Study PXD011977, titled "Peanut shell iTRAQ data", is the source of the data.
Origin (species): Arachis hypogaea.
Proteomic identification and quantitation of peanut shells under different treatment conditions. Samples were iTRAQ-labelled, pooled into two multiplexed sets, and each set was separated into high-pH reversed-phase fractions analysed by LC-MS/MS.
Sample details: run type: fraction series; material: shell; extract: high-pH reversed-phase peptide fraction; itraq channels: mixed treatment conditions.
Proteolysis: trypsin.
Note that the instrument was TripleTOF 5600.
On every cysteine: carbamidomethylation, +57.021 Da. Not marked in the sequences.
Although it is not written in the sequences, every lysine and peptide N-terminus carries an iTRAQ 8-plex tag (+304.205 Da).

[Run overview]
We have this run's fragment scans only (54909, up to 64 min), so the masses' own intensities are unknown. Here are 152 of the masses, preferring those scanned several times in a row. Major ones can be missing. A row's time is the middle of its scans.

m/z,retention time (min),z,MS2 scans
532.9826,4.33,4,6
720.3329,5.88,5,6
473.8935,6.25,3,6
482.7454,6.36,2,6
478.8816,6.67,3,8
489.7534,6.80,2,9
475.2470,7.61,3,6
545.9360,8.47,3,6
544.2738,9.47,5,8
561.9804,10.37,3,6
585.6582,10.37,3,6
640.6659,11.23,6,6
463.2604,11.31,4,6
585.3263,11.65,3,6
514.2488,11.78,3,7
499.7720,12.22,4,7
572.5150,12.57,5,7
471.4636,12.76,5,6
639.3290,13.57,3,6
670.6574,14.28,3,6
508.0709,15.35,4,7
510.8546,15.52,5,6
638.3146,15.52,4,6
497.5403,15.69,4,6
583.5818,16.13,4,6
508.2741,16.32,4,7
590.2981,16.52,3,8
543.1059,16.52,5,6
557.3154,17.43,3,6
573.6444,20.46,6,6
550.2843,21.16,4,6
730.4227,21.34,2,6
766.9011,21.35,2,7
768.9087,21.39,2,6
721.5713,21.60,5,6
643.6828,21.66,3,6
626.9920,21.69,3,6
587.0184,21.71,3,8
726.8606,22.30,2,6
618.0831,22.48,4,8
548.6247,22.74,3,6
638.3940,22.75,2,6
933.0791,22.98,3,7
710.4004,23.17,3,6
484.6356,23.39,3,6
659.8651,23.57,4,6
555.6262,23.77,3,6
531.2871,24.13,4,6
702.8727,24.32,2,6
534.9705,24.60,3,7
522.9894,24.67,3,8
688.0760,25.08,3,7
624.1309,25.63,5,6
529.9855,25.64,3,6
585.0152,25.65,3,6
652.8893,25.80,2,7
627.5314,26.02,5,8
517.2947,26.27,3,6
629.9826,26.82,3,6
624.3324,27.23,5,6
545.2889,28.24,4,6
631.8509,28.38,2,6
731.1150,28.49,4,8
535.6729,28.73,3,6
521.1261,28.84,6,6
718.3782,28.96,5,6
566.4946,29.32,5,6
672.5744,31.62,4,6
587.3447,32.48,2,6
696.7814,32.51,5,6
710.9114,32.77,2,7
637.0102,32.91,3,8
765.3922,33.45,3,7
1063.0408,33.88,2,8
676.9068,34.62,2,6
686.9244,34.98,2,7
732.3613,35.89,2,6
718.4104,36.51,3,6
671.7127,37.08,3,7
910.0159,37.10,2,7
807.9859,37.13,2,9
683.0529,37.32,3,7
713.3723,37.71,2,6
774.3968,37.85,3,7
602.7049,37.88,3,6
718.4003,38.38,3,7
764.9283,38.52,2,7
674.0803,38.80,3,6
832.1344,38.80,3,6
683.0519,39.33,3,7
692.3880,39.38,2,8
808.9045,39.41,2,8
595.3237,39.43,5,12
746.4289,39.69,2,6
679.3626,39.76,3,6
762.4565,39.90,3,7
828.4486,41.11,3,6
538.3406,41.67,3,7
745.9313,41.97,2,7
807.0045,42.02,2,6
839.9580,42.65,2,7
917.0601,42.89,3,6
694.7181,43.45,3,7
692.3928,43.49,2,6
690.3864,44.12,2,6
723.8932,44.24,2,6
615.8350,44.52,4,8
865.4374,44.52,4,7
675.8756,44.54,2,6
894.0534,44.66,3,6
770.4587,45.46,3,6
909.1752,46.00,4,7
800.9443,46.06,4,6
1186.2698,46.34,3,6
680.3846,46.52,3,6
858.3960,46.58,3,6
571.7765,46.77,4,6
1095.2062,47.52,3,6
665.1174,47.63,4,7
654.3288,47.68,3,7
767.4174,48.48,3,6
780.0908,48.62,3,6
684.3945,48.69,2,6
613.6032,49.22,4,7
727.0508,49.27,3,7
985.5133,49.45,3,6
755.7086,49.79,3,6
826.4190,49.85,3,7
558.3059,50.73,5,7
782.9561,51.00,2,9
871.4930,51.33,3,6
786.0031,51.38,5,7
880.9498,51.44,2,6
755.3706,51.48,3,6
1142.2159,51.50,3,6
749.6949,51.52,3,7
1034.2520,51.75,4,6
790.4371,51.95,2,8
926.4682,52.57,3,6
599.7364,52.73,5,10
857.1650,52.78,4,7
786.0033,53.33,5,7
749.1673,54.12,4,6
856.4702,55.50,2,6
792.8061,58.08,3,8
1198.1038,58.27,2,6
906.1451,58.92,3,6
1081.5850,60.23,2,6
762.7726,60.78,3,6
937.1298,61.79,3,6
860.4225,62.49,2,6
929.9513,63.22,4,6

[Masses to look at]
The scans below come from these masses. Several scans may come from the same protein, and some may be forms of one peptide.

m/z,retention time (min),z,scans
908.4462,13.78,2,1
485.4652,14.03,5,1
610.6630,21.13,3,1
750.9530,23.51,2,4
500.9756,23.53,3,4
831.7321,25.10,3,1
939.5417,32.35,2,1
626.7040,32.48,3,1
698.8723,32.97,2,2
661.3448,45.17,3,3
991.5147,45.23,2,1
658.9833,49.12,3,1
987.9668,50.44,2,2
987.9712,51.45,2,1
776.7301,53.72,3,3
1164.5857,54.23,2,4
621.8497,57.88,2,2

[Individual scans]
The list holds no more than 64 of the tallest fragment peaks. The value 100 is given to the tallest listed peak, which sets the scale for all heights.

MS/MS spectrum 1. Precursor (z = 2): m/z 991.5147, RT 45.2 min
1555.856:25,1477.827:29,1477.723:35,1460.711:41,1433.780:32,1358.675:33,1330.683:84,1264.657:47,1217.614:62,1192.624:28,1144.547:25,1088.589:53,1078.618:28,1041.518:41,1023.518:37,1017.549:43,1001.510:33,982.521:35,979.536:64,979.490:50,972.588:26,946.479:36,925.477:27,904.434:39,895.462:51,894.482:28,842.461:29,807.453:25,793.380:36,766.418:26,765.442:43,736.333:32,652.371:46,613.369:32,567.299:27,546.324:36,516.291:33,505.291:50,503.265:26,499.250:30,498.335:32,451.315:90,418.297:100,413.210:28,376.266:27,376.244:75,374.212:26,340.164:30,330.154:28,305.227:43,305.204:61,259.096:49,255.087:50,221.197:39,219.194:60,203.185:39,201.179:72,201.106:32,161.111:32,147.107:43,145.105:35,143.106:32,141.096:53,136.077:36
Fragment matches: b1+ 376.244, b2+ 505.291, y4+ 516.291, b3+ 652.371, b4+ 765.442, b5+ 894.482, y8+ 904.434, precursor-H2O++ 982.521, y9+ 1017.549, b7+ 1078.618, y10+ 1088.589, y11+ 1217.614, y12+ 1330.683, y13-NH3+ 1460.711
Top candidate: AEFIEALSTAENQVR [confident]

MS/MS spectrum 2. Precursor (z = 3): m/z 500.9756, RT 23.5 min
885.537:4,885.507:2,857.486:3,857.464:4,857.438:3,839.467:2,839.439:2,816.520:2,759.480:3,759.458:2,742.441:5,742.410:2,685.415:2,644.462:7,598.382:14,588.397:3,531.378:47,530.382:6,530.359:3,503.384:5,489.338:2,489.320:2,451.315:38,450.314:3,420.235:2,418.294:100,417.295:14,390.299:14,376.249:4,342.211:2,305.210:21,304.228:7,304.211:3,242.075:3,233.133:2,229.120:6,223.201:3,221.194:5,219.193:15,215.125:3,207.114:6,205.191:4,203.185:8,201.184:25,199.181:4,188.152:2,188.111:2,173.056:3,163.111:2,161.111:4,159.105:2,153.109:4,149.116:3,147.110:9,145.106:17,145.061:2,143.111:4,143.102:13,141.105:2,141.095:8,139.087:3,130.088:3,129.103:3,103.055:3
Fragment matches: GS internal 145.061, DG internal 173.056, whole tag 305.210, a1+ 390.299, b1+ 418.294, y1+ 451.315, a2+ 503.384, b2+ 531.378, y2+ 598.382, b3+ 644.462, y3+ 685.415, y4+ 742.441, b4+ 759.480, y5+ 857.464, b6-H2O+ 885.537
Top candidate: IIIDGSFK [confident]

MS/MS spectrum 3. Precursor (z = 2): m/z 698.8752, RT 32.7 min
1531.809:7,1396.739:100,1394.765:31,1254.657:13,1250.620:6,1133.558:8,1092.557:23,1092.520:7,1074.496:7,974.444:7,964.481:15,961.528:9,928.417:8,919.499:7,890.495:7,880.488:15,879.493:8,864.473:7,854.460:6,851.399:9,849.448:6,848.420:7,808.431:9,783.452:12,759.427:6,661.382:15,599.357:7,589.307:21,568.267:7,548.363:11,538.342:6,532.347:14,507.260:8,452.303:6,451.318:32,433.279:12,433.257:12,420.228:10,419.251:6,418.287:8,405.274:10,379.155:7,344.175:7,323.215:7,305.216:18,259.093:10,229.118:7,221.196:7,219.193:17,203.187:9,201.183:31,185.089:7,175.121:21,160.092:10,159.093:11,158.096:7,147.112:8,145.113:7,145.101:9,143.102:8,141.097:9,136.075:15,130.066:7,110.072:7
Fragment matches: immonium W 159.093, y1+ 175.121, y2-NH3+ 344.175, a1+ 405.274, b1+ 433.279, y4+ 589.307, y6+ 851.399, b5-H2O+ 919.499, y7+ 964.481, precursor+ 1396.739
Top candidate: QIFDEVWR [fairly confident]

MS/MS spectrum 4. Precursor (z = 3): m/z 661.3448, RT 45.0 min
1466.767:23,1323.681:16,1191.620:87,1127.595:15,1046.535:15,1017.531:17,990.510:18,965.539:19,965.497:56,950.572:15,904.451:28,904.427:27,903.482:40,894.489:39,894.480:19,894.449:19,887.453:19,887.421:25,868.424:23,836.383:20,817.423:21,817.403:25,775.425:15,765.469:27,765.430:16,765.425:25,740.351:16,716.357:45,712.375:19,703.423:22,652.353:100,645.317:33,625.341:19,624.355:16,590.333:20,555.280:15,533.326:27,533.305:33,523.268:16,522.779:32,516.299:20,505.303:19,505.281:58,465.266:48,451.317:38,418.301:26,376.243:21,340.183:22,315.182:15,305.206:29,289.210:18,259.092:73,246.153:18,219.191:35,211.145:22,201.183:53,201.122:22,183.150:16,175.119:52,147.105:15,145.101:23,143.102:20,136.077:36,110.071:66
Same neutral mass as scan 1, at another charge and at about the same time. Recurring here: scan 1's b1+, b4+, b5+, y4+, y8+ and y9+.
Fragment matches: y1+ 175.119, b1+ 376.243, y4+ 516.299, a3+ 624.355, b3+ 652.353, y6+ 716.357, b4+ 765.430, y7+ 817.423, y8-NH3+ 887.421, b5+ 894.489, y8+ 904.451, b6+ 965.539, y9+ 1017.531, b11+ 1466.767
Top candidate: AEFIEALSTAENQVR [confident]

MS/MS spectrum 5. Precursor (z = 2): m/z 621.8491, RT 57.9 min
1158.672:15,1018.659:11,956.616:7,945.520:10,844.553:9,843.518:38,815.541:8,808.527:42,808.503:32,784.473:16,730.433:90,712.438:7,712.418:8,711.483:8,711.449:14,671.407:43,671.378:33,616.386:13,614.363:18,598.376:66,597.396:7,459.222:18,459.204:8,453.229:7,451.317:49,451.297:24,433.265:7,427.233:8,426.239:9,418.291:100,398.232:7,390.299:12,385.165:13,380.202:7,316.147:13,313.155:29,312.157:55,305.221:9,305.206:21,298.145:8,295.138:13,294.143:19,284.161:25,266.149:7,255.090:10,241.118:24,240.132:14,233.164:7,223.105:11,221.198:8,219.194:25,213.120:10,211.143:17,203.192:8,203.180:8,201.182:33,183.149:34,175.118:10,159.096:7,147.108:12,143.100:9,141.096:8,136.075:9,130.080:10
Fragment matches: none made
Top candidate: not identified

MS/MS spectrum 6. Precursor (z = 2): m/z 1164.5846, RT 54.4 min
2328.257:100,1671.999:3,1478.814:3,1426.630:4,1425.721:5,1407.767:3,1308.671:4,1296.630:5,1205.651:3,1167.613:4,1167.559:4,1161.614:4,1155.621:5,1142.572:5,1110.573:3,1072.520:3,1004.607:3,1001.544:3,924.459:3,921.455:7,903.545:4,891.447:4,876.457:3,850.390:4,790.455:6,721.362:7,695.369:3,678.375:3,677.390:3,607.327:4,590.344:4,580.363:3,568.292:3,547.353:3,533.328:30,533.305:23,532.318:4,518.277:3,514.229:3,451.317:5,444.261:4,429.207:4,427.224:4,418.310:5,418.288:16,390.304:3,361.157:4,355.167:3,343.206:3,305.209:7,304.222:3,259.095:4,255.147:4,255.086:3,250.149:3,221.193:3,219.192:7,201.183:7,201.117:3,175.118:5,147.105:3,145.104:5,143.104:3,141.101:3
Fragment matches: y1+ 175.118, y2-NH3+ 255.147, y3+ 343.206, a1+ 390.304, y4-NH3+ 427.224, y4+ 444.261, b2+ 533.328, b3+ 590.344, y5+ 607.327, b4+ 677.390, y6+ 721.362, b5+ 790.455, y7+ 850.390, b6+ 903.545, y8+ 921.455, precursor-H2O++ 1155.621, b8+ 1161.614, y10+ 1167.559, y11+ 1296.630, b10+ 1407.767, b11+ 1478.814
Top candidate: LDGSILEEFVAENYTAPR [confident]

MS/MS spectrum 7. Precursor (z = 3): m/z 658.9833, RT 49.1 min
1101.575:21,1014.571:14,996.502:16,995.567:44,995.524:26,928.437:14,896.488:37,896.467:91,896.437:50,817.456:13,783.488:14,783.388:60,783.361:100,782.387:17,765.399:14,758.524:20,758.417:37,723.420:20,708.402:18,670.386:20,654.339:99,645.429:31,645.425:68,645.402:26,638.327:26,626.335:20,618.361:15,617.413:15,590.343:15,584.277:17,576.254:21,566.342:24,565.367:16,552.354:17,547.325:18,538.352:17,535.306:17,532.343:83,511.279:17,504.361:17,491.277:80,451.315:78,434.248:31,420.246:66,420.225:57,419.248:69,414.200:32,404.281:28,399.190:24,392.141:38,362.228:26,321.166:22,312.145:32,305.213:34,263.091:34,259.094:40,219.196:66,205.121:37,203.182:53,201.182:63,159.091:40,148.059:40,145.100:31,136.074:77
Fragment matches: immonium Y 136.074, y1+ 148.059, y2+ 263.091, whole tag 305.213, b1+ 420.246, b2+ 491.277, a3+ 626.335, b3+ 654.339, b4+ 783.388, b5+ 896.467, b6+ 995.524
Top candidate: DAYELVFEDAGVVDE [confident]

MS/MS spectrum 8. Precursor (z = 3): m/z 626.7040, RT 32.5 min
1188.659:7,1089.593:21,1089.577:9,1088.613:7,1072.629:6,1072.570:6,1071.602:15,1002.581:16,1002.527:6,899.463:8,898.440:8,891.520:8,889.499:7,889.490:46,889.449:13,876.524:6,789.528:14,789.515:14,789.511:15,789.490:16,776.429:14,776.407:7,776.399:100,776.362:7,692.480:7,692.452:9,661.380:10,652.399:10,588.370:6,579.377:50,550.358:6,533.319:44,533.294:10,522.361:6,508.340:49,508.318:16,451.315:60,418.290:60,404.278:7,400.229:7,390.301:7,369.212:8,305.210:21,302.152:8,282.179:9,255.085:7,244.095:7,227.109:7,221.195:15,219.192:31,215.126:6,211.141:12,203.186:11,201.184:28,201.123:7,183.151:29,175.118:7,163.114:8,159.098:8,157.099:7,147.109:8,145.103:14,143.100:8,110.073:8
Fragment matches: LS internal 201.123, PL internal 211.141, PLA internal 282.179, whole tag 305.210, SPLA internal 369.212, a1+ 390.301, b1+ 418.290, y1+ 451.315, y2+ 508.340, b2+ 533.319, y3+ 579.377, b3+ 661.380, y4+ 692.452, b4+ 776.407, y5+ 789.515, b5+ 889.490, b6+ 1002.581, b7-H2O+ 1071.602, b7-NH3+ 1072.570, b7+ 1089.593
Top candidate: LDQDILSPLAGK [confident]

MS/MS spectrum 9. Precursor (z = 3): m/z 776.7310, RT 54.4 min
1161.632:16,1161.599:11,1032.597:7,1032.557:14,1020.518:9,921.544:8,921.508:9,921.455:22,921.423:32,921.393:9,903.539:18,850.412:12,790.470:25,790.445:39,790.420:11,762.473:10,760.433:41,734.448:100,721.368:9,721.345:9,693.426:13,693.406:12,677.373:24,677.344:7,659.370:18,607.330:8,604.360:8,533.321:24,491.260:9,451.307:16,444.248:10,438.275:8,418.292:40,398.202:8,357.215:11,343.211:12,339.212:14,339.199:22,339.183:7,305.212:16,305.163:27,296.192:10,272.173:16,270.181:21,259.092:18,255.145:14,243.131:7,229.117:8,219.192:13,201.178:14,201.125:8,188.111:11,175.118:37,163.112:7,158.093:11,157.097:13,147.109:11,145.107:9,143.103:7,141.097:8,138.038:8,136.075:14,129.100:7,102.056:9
The same neutral mass as scan 6, in a different charge state and at about the same time. The peaks in common include that scan's b5+, b6+, b8+, y1+, y3+, y5+, y6+ and y8+.
Fragment matches: immonium E 102.056, immonium Y 136.075, y1-NH3+ 158.093, y1+ 175.118, y2-NH3+ 255.145, y2+ 272.173, whole tag 305.212, y3+ 343.211, b1+ 418.292, y4+ 444.248, b2+ 533.321, y5+ 607.330, b4-H2O+ 659.370, b4+ 677.373, y6+ 721.368, a5+ 762.473, b5+ 790.470, y7+ 850.412, b6+ 903.539, y8+ 921.455, y9+ 1020.518, b7+ 1032.597, b8+ 1161.632
Top candidate: LDGSILEEFVAENYTAPR [confident]

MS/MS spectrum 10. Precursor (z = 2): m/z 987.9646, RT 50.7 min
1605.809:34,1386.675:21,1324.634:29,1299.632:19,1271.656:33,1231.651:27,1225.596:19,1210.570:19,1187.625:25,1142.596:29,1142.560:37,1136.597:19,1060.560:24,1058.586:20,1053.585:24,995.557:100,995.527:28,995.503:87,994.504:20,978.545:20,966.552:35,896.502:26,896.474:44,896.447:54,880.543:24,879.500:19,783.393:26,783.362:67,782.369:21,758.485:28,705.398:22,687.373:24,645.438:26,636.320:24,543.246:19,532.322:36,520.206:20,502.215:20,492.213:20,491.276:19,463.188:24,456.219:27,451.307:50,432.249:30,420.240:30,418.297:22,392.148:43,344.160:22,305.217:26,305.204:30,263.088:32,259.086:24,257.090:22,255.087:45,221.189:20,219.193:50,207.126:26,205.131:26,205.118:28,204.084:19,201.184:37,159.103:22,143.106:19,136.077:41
The same neutral mass as scan 7, at another charge, but 2 min later. Shared peaks include scan 7's b1+, b2+, b4+, b5+, b6+ and y2+.
Fragment matches: immonium Y 136.077, y2+ 263.088, b1+ 420.240, b2+ 491.276, b3-H2O+ 636.320, b4+ 783.393, b5+ 896.474, b6+ 995.527, b7+ 1142.596, b8+ 1271.656, b9+ 1386.675
Top candidate: DAYELVFEDAGVVDE [confident]

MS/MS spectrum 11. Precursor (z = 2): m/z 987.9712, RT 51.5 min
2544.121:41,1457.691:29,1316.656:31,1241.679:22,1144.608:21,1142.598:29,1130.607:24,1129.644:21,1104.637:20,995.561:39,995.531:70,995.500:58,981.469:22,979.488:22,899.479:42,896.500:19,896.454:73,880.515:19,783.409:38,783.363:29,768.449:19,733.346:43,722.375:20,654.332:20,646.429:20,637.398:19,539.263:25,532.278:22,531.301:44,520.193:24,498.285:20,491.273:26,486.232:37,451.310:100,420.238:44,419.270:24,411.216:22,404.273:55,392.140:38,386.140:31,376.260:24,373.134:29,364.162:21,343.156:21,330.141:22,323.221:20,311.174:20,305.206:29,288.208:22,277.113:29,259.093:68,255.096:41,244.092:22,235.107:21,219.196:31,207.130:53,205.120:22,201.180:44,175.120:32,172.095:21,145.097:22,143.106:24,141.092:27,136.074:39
The same neutral mass as scan 7, in a different charge state, but 2 min later. Shared peaks include scan 7's b1+, b2+, b3+, b5+ and b6+.
Fragment matches: immonium Y 136.074, b1+ 420.238, b2+ 491.273, b3+ 654.332, b4+ 783.363, b5+ 896.454, b6+ 995.531, b7+ 1142.598, b10+ 1457.691
Top candidate: DAYELVFEDAGVVDE [confident]

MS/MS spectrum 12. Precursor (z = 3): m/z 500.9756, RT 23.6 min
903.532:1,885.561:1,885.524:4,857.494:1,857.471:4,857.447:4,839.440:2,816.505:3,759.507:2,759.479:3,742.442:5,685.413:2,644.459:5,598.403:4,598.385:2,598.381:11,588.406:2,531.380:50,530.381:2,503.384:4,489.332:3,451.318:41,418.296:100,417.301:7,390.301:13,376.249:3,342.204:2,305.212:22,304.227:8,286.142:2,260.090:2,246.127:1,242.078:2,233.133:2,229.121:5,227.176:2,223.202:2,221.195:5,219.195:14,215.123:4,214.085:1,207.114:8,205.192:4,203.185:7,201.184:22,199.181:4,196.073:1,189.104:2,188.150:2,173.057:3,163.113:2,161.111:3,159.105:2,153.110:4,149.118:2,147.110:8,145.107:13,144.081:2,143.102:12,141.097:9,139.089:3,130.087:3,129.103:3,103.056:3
Same precursor as scan 2 and at about the same time. Recurring here: that scan's b2+, b3+, b4+, y1+, y2+, y3+, y4+ and y5+.
Fragment matches: DG internal 173.057, II-CO internal 199.181, II internal 227.176, IDG internal 286.142, whole tag 305.212, IID internal 342.204, a1+ 390.301, b1+ 418.296, y1+ 451.318, a2+ 503.384, b2+ 531.380, y2+ 598.385, b3+ 644.459, y3+ 685.413, y4+ 742.442, b4+ 759.479, b5+ 816.505, y5+ 857.471, b6-H2O+ 885.524, b6+ 903.532
Top candidate: IIIDGSFK [confident]

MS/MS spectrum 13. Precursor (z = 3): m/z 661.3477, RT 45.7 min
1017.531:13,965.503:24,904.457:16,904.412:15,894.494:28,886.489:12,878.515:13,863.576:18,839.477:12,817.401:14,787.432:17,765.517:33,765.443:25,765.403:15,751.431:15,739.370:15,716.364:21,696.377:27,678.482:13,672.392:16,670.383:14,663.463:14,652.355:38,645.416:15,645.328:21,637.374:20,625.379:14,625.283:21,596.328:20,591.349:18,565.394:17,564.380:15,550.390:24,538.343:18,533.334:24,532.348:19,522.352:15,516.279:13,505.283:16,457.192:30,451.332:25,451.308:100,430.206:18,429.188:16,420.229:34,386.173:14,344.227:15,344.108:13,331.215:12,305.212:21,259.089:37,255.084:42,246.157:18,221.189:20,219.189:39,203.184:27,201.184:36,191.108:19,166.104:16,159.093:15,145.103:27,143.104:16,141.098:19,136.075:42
Same neutral mass as scan 1, in a different charge state and at about the same time. The peaks in common include scan 1's b2+, b4+, b5+, y4+ and y9+.
Fragment matches: whole tag 305.212, b2+ 505.283, y4+ 516.279, y5+ 645.328, b3+ 652.355, y6+ 716.364, y13++ 739.370, b4+ 765.443, y7+ 817.401, b5+ 894.494, y8+ 904.457, b6+ 965.503, y9+ 1017.531
Top candidate: AEFIEALSTAENQVR [fairly confident]

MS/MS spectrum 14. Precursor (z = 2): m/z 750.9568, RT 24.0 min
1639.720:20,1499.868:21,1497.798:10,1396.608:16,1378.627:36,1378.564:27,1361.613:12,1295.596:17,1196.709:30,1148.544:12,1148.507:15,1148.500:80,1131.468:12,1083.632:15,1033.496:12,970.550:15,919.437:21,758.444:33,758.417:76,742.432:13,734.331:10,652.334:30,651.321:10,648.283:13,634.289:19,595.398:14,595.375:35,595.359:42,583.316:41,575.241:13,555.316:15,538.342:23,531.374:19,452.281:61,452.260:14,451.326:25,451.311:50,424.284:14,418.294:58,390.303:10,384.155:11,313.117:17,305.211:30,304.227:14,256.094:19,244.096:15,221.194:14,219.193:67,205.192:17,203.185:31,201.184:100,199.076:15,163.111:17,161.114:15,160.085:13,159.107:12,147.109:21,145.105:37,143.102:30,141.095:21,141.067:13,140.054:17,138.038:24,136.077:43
Same neutral mass as scan 2, in a different charge state. Shared peaks include scan 2's b1+, b2+, y1+ and y4+.
Fragment matches: whole tag 305.211, a1+ 390.303, b1+ 418.294, y1+ 451.311, b2+ 531.374, y4+ 742.432, y6+ 970.550, y7+ 1083.632
Top candidate: IIIDGSFK [fairly confident]

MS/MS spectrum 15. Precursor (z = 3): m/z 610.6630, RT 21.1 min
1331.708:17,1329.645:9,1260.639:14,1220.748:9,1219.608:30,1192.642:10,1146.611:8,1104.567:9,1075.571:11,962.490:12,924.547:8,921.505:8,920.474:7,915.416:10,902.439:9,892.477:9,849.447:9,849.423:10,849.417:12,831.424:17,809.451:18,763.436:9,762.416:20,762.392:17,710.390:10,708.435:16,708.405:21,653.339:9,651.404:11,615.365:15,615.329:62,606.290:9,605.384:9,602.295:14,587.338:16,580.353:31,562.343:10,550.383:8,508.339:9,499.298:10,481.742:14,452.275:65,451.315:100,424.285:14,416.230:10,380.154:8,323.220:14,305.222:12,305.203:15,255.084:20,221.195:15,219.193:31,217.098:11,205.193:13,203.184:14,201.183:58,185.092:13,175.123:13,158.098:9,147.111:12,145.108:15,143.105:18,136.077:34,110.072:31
Fragment matches: immonium Y 136.077, a1+ 424.285, y1+ 451.315, b1+ 452.275, y2-H2O+ 562.343, y2+ 580.353, a2+ 587.338, b2+ 615.329, y3+ 651.404, y4+ 708.405, b3+ 762.416, y5+ 809.451, b4-H2O+ 831.424, b4+ 849.447, a5+ 892.477, b5+ 920.474, b7-H2O+ 1104.567
Top candidate: FYFSATTGAEK [confident]

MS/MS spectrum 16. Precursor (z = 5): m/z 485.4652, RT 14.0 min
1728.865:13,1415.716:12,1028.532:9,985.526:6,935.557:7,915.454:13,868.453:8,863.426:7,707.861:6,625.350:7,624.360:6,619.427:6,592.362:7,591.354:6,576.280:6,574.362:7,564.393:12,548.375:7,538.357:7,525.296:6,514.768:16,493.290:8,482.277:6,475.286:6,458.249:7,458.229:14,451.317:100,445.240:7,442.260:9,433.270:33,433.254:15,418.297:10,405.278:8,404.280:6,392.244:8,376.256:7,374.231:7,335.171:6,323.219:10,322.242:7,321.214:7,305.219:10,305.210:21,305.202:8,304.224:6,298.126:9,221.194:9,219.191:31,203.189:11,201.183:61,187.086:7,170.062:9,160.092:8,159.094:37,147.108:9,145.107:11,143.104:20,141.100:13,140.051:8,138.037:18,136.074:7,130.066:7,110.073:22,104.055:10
Fragment matches: immonium M 104.055, immonium W 159.094, whole tag 305.210, a1+ 405.278, b1+ 433.270, y1+ 451.317, a2+ 591.354, b9++ 707.861, b13+ 1728.865
Top candidate: QWQDPNRGQVTGGMIK [leaning]

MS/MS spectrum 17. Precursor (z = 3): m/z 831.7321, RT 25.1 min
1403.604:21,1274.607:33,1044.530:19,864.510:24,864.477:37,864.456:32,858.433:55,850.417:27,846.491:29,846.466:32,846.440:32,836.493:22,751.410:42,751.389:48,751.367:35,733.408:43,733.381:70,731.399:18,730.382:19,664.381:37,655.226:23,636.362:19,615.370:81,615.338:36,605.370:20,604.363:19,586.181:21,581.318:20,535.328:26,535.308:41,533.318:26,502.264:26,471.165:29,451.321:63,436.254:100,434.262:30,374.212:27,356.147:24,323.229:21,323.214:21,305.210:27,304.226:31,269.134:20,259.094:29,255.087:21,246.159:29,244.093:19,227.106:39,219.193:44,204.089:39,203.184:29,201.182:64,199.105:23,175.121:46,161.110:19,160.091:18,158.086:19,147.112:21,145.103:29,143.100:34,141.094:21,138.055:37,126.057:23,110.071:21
Fragment matches: y1+ 175.121, y2+ 246.159, whole tag 305.210, PEE internal 356.147, y3+ 374.212, b1+ 436.254, y4+ 502.264, b2+ 535.328, a3+ 636.362, y6+ 730.382, b4-H2O+ 733.381, b4+ 751.389, b5-H2O+ 846.466, y7+ 858.433, b5+ 864.477, y9+ 1044.530, y11+ 1274.607
Top candidate: MVESIPEEDDSVQDLQQAR [confident]

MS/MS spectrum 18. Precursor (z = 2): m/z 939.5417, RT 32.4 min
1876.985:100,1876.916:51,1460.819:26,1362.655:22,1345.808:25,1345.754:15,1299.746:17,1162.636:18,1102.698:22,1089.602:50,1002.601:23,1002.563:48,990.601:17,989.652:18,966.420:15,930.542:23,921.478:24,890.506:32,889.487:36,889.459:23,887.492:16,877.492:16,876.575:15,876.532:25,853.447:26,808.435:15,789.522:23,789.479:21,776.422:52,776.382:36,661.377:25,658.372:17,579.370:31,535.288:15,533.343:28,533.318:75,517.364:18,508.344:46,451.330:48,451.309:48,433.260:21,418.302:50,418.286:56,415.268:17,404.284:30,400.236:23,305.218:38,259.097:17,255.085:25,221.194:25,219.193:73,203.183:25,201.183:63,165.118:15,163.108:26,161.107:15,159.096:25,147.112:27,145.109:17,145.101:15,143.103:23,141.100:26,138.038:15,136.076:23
Same neutral mass as scan 8, in a different charge state and at about the same time. The peaks in common include scan 8's b4+, b5+, b6+, b7+, y1+, y2+, y3+ and y5+.
Fragment matches: b1+ 418.302, y1+ 451.309, y2+ 508.344, b2+ 533.318, y3+ 579.370, b3+ 661.377, b4+ 776.422, y5+ 789.522, y6+ 876.532, b5+ 889.487, precursor-H2O++ 930.542, b6+ 1002.563, b7+ 1089.602, y8+ 1102.698, b9+ 1299.746, y10+ 1345.808, y11+ 1460.819
Top candidate: LDQDILSPLAGK [fairly confident]

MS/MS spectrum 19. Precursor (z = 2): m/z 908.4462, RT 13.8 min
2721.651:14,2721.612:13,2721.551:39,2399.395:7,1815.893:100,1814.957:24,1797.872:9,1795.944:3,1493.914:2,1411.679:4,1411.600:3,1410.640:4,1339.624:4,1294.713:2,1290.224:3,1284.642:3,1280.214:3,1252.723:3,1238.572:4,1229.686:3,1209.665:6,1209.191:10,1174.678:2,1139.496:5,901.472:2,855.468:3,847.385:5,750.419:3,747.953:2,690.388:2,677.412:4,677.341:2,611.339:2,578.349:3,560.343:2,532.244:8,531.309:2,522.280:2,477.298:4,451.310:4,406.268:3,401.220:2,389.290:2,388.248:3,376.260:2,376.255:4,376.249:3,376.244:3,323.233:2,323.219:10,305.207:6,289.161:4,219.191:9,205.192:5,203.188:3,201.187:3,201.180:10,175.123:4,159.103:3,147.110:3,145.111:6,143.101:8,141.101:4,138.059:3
Fragment matches: y2+ 289.161, b1+ 406.268, b2+ 477.298, y5+ 532.244, b3-H2O+ 560.343, b3+ 578.349, b4+ 677.412, y8+ 847.385, y10+ 1139.496, y11+ 1238.572, b9+ 1284.642, y12+ 1339.624, y13+ 1410.640, precursor+ 1815.893
Top candidate: TATVYESVEGGENR [fairly confident]

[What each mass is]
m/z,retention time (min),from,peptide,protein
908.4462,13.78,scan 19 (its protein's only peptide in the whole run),TATVYESVEGGENR,Seed maturation protein (A0A445CF85) (rests on one peptide)
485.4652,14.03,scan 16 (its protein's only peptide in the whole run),QWQDPNRGQVTGGMIK (uncertain),"Protein argonaute (A0A445D151), if the peptide is right (rests on one peptide)"
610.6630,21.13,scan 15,FYFSATTGAEK,Co-chaperone protein p23 (A0A444XTA9)
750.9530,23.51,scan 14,IIIDGSFK,Uncharacterized protein (A0A445D4G8)
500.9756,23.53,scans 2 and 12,IIIDGSFK,Uncharacterized protein (A0A445D4G8)
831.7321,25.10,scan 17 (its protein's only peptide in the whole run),MVESIPEEDDSVQDLQQAR,Kinesin motor domain-containing protein (A0A445DPX7) (rests on one peptide)
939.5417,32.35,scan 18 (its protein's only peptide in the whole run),LDQDILSPLAGK,Uncharacterized protein (A0A445D0L3) (rests on one peptide)
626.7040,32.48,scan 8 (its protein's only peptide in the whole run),LDQDILSPLAGK,Uncharacterized protein (A0A445D0L3) (rests on one peptide)
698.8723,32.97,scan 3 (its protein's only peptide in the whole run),QIFDEVWR,NAD(P)-binding domain-containing protein (A0A445C0R2) (rests on one peptide)
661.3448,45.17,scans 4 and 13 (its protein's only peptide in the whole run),AEFIEALSTAENQVR,Mitotic spindle checkpoint protein MAD1 (A0A445EKM5) (rests on one peptide)
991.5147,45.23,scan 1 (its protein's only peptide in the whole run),AEFIEALSTAENQVR,Mitotic spindle checkpoint protein MAD1 (A0A445EKM5) (rests on one peptide)
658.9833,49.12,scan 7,DAYELVFEDAGVVDE,Uncharacterized protein (A0A445D4G8)
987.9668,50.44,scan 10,DAYELVFEDAGVVDE,Uncharacterized protein (A0A445D4G8)
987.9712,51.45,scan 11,DAYELVFEDAGVVDE,Uncharacterized protein (A0A445D4G8)
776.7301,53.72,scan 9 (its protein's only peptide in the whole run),LDGSILEEFVAENYTAPR,Complex III subunit II (A0A444XCR7) (rests on one peptide)
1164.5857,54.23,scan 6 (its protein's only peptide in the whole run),LDGSILEEFVAENYTAPR,Complex III subunit II (A0A444XCR7) (rests on one peptide)
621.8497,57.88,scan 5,unassigned,-

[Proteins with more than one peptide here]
- Scans 2, 7, 10, 11, 12 and 14: 2 peptides of Uncharacterized protein (Ahy_A05g023774, A0A445D4G8). These scans cover residues 138-145 and 189-203 of its 209 residues.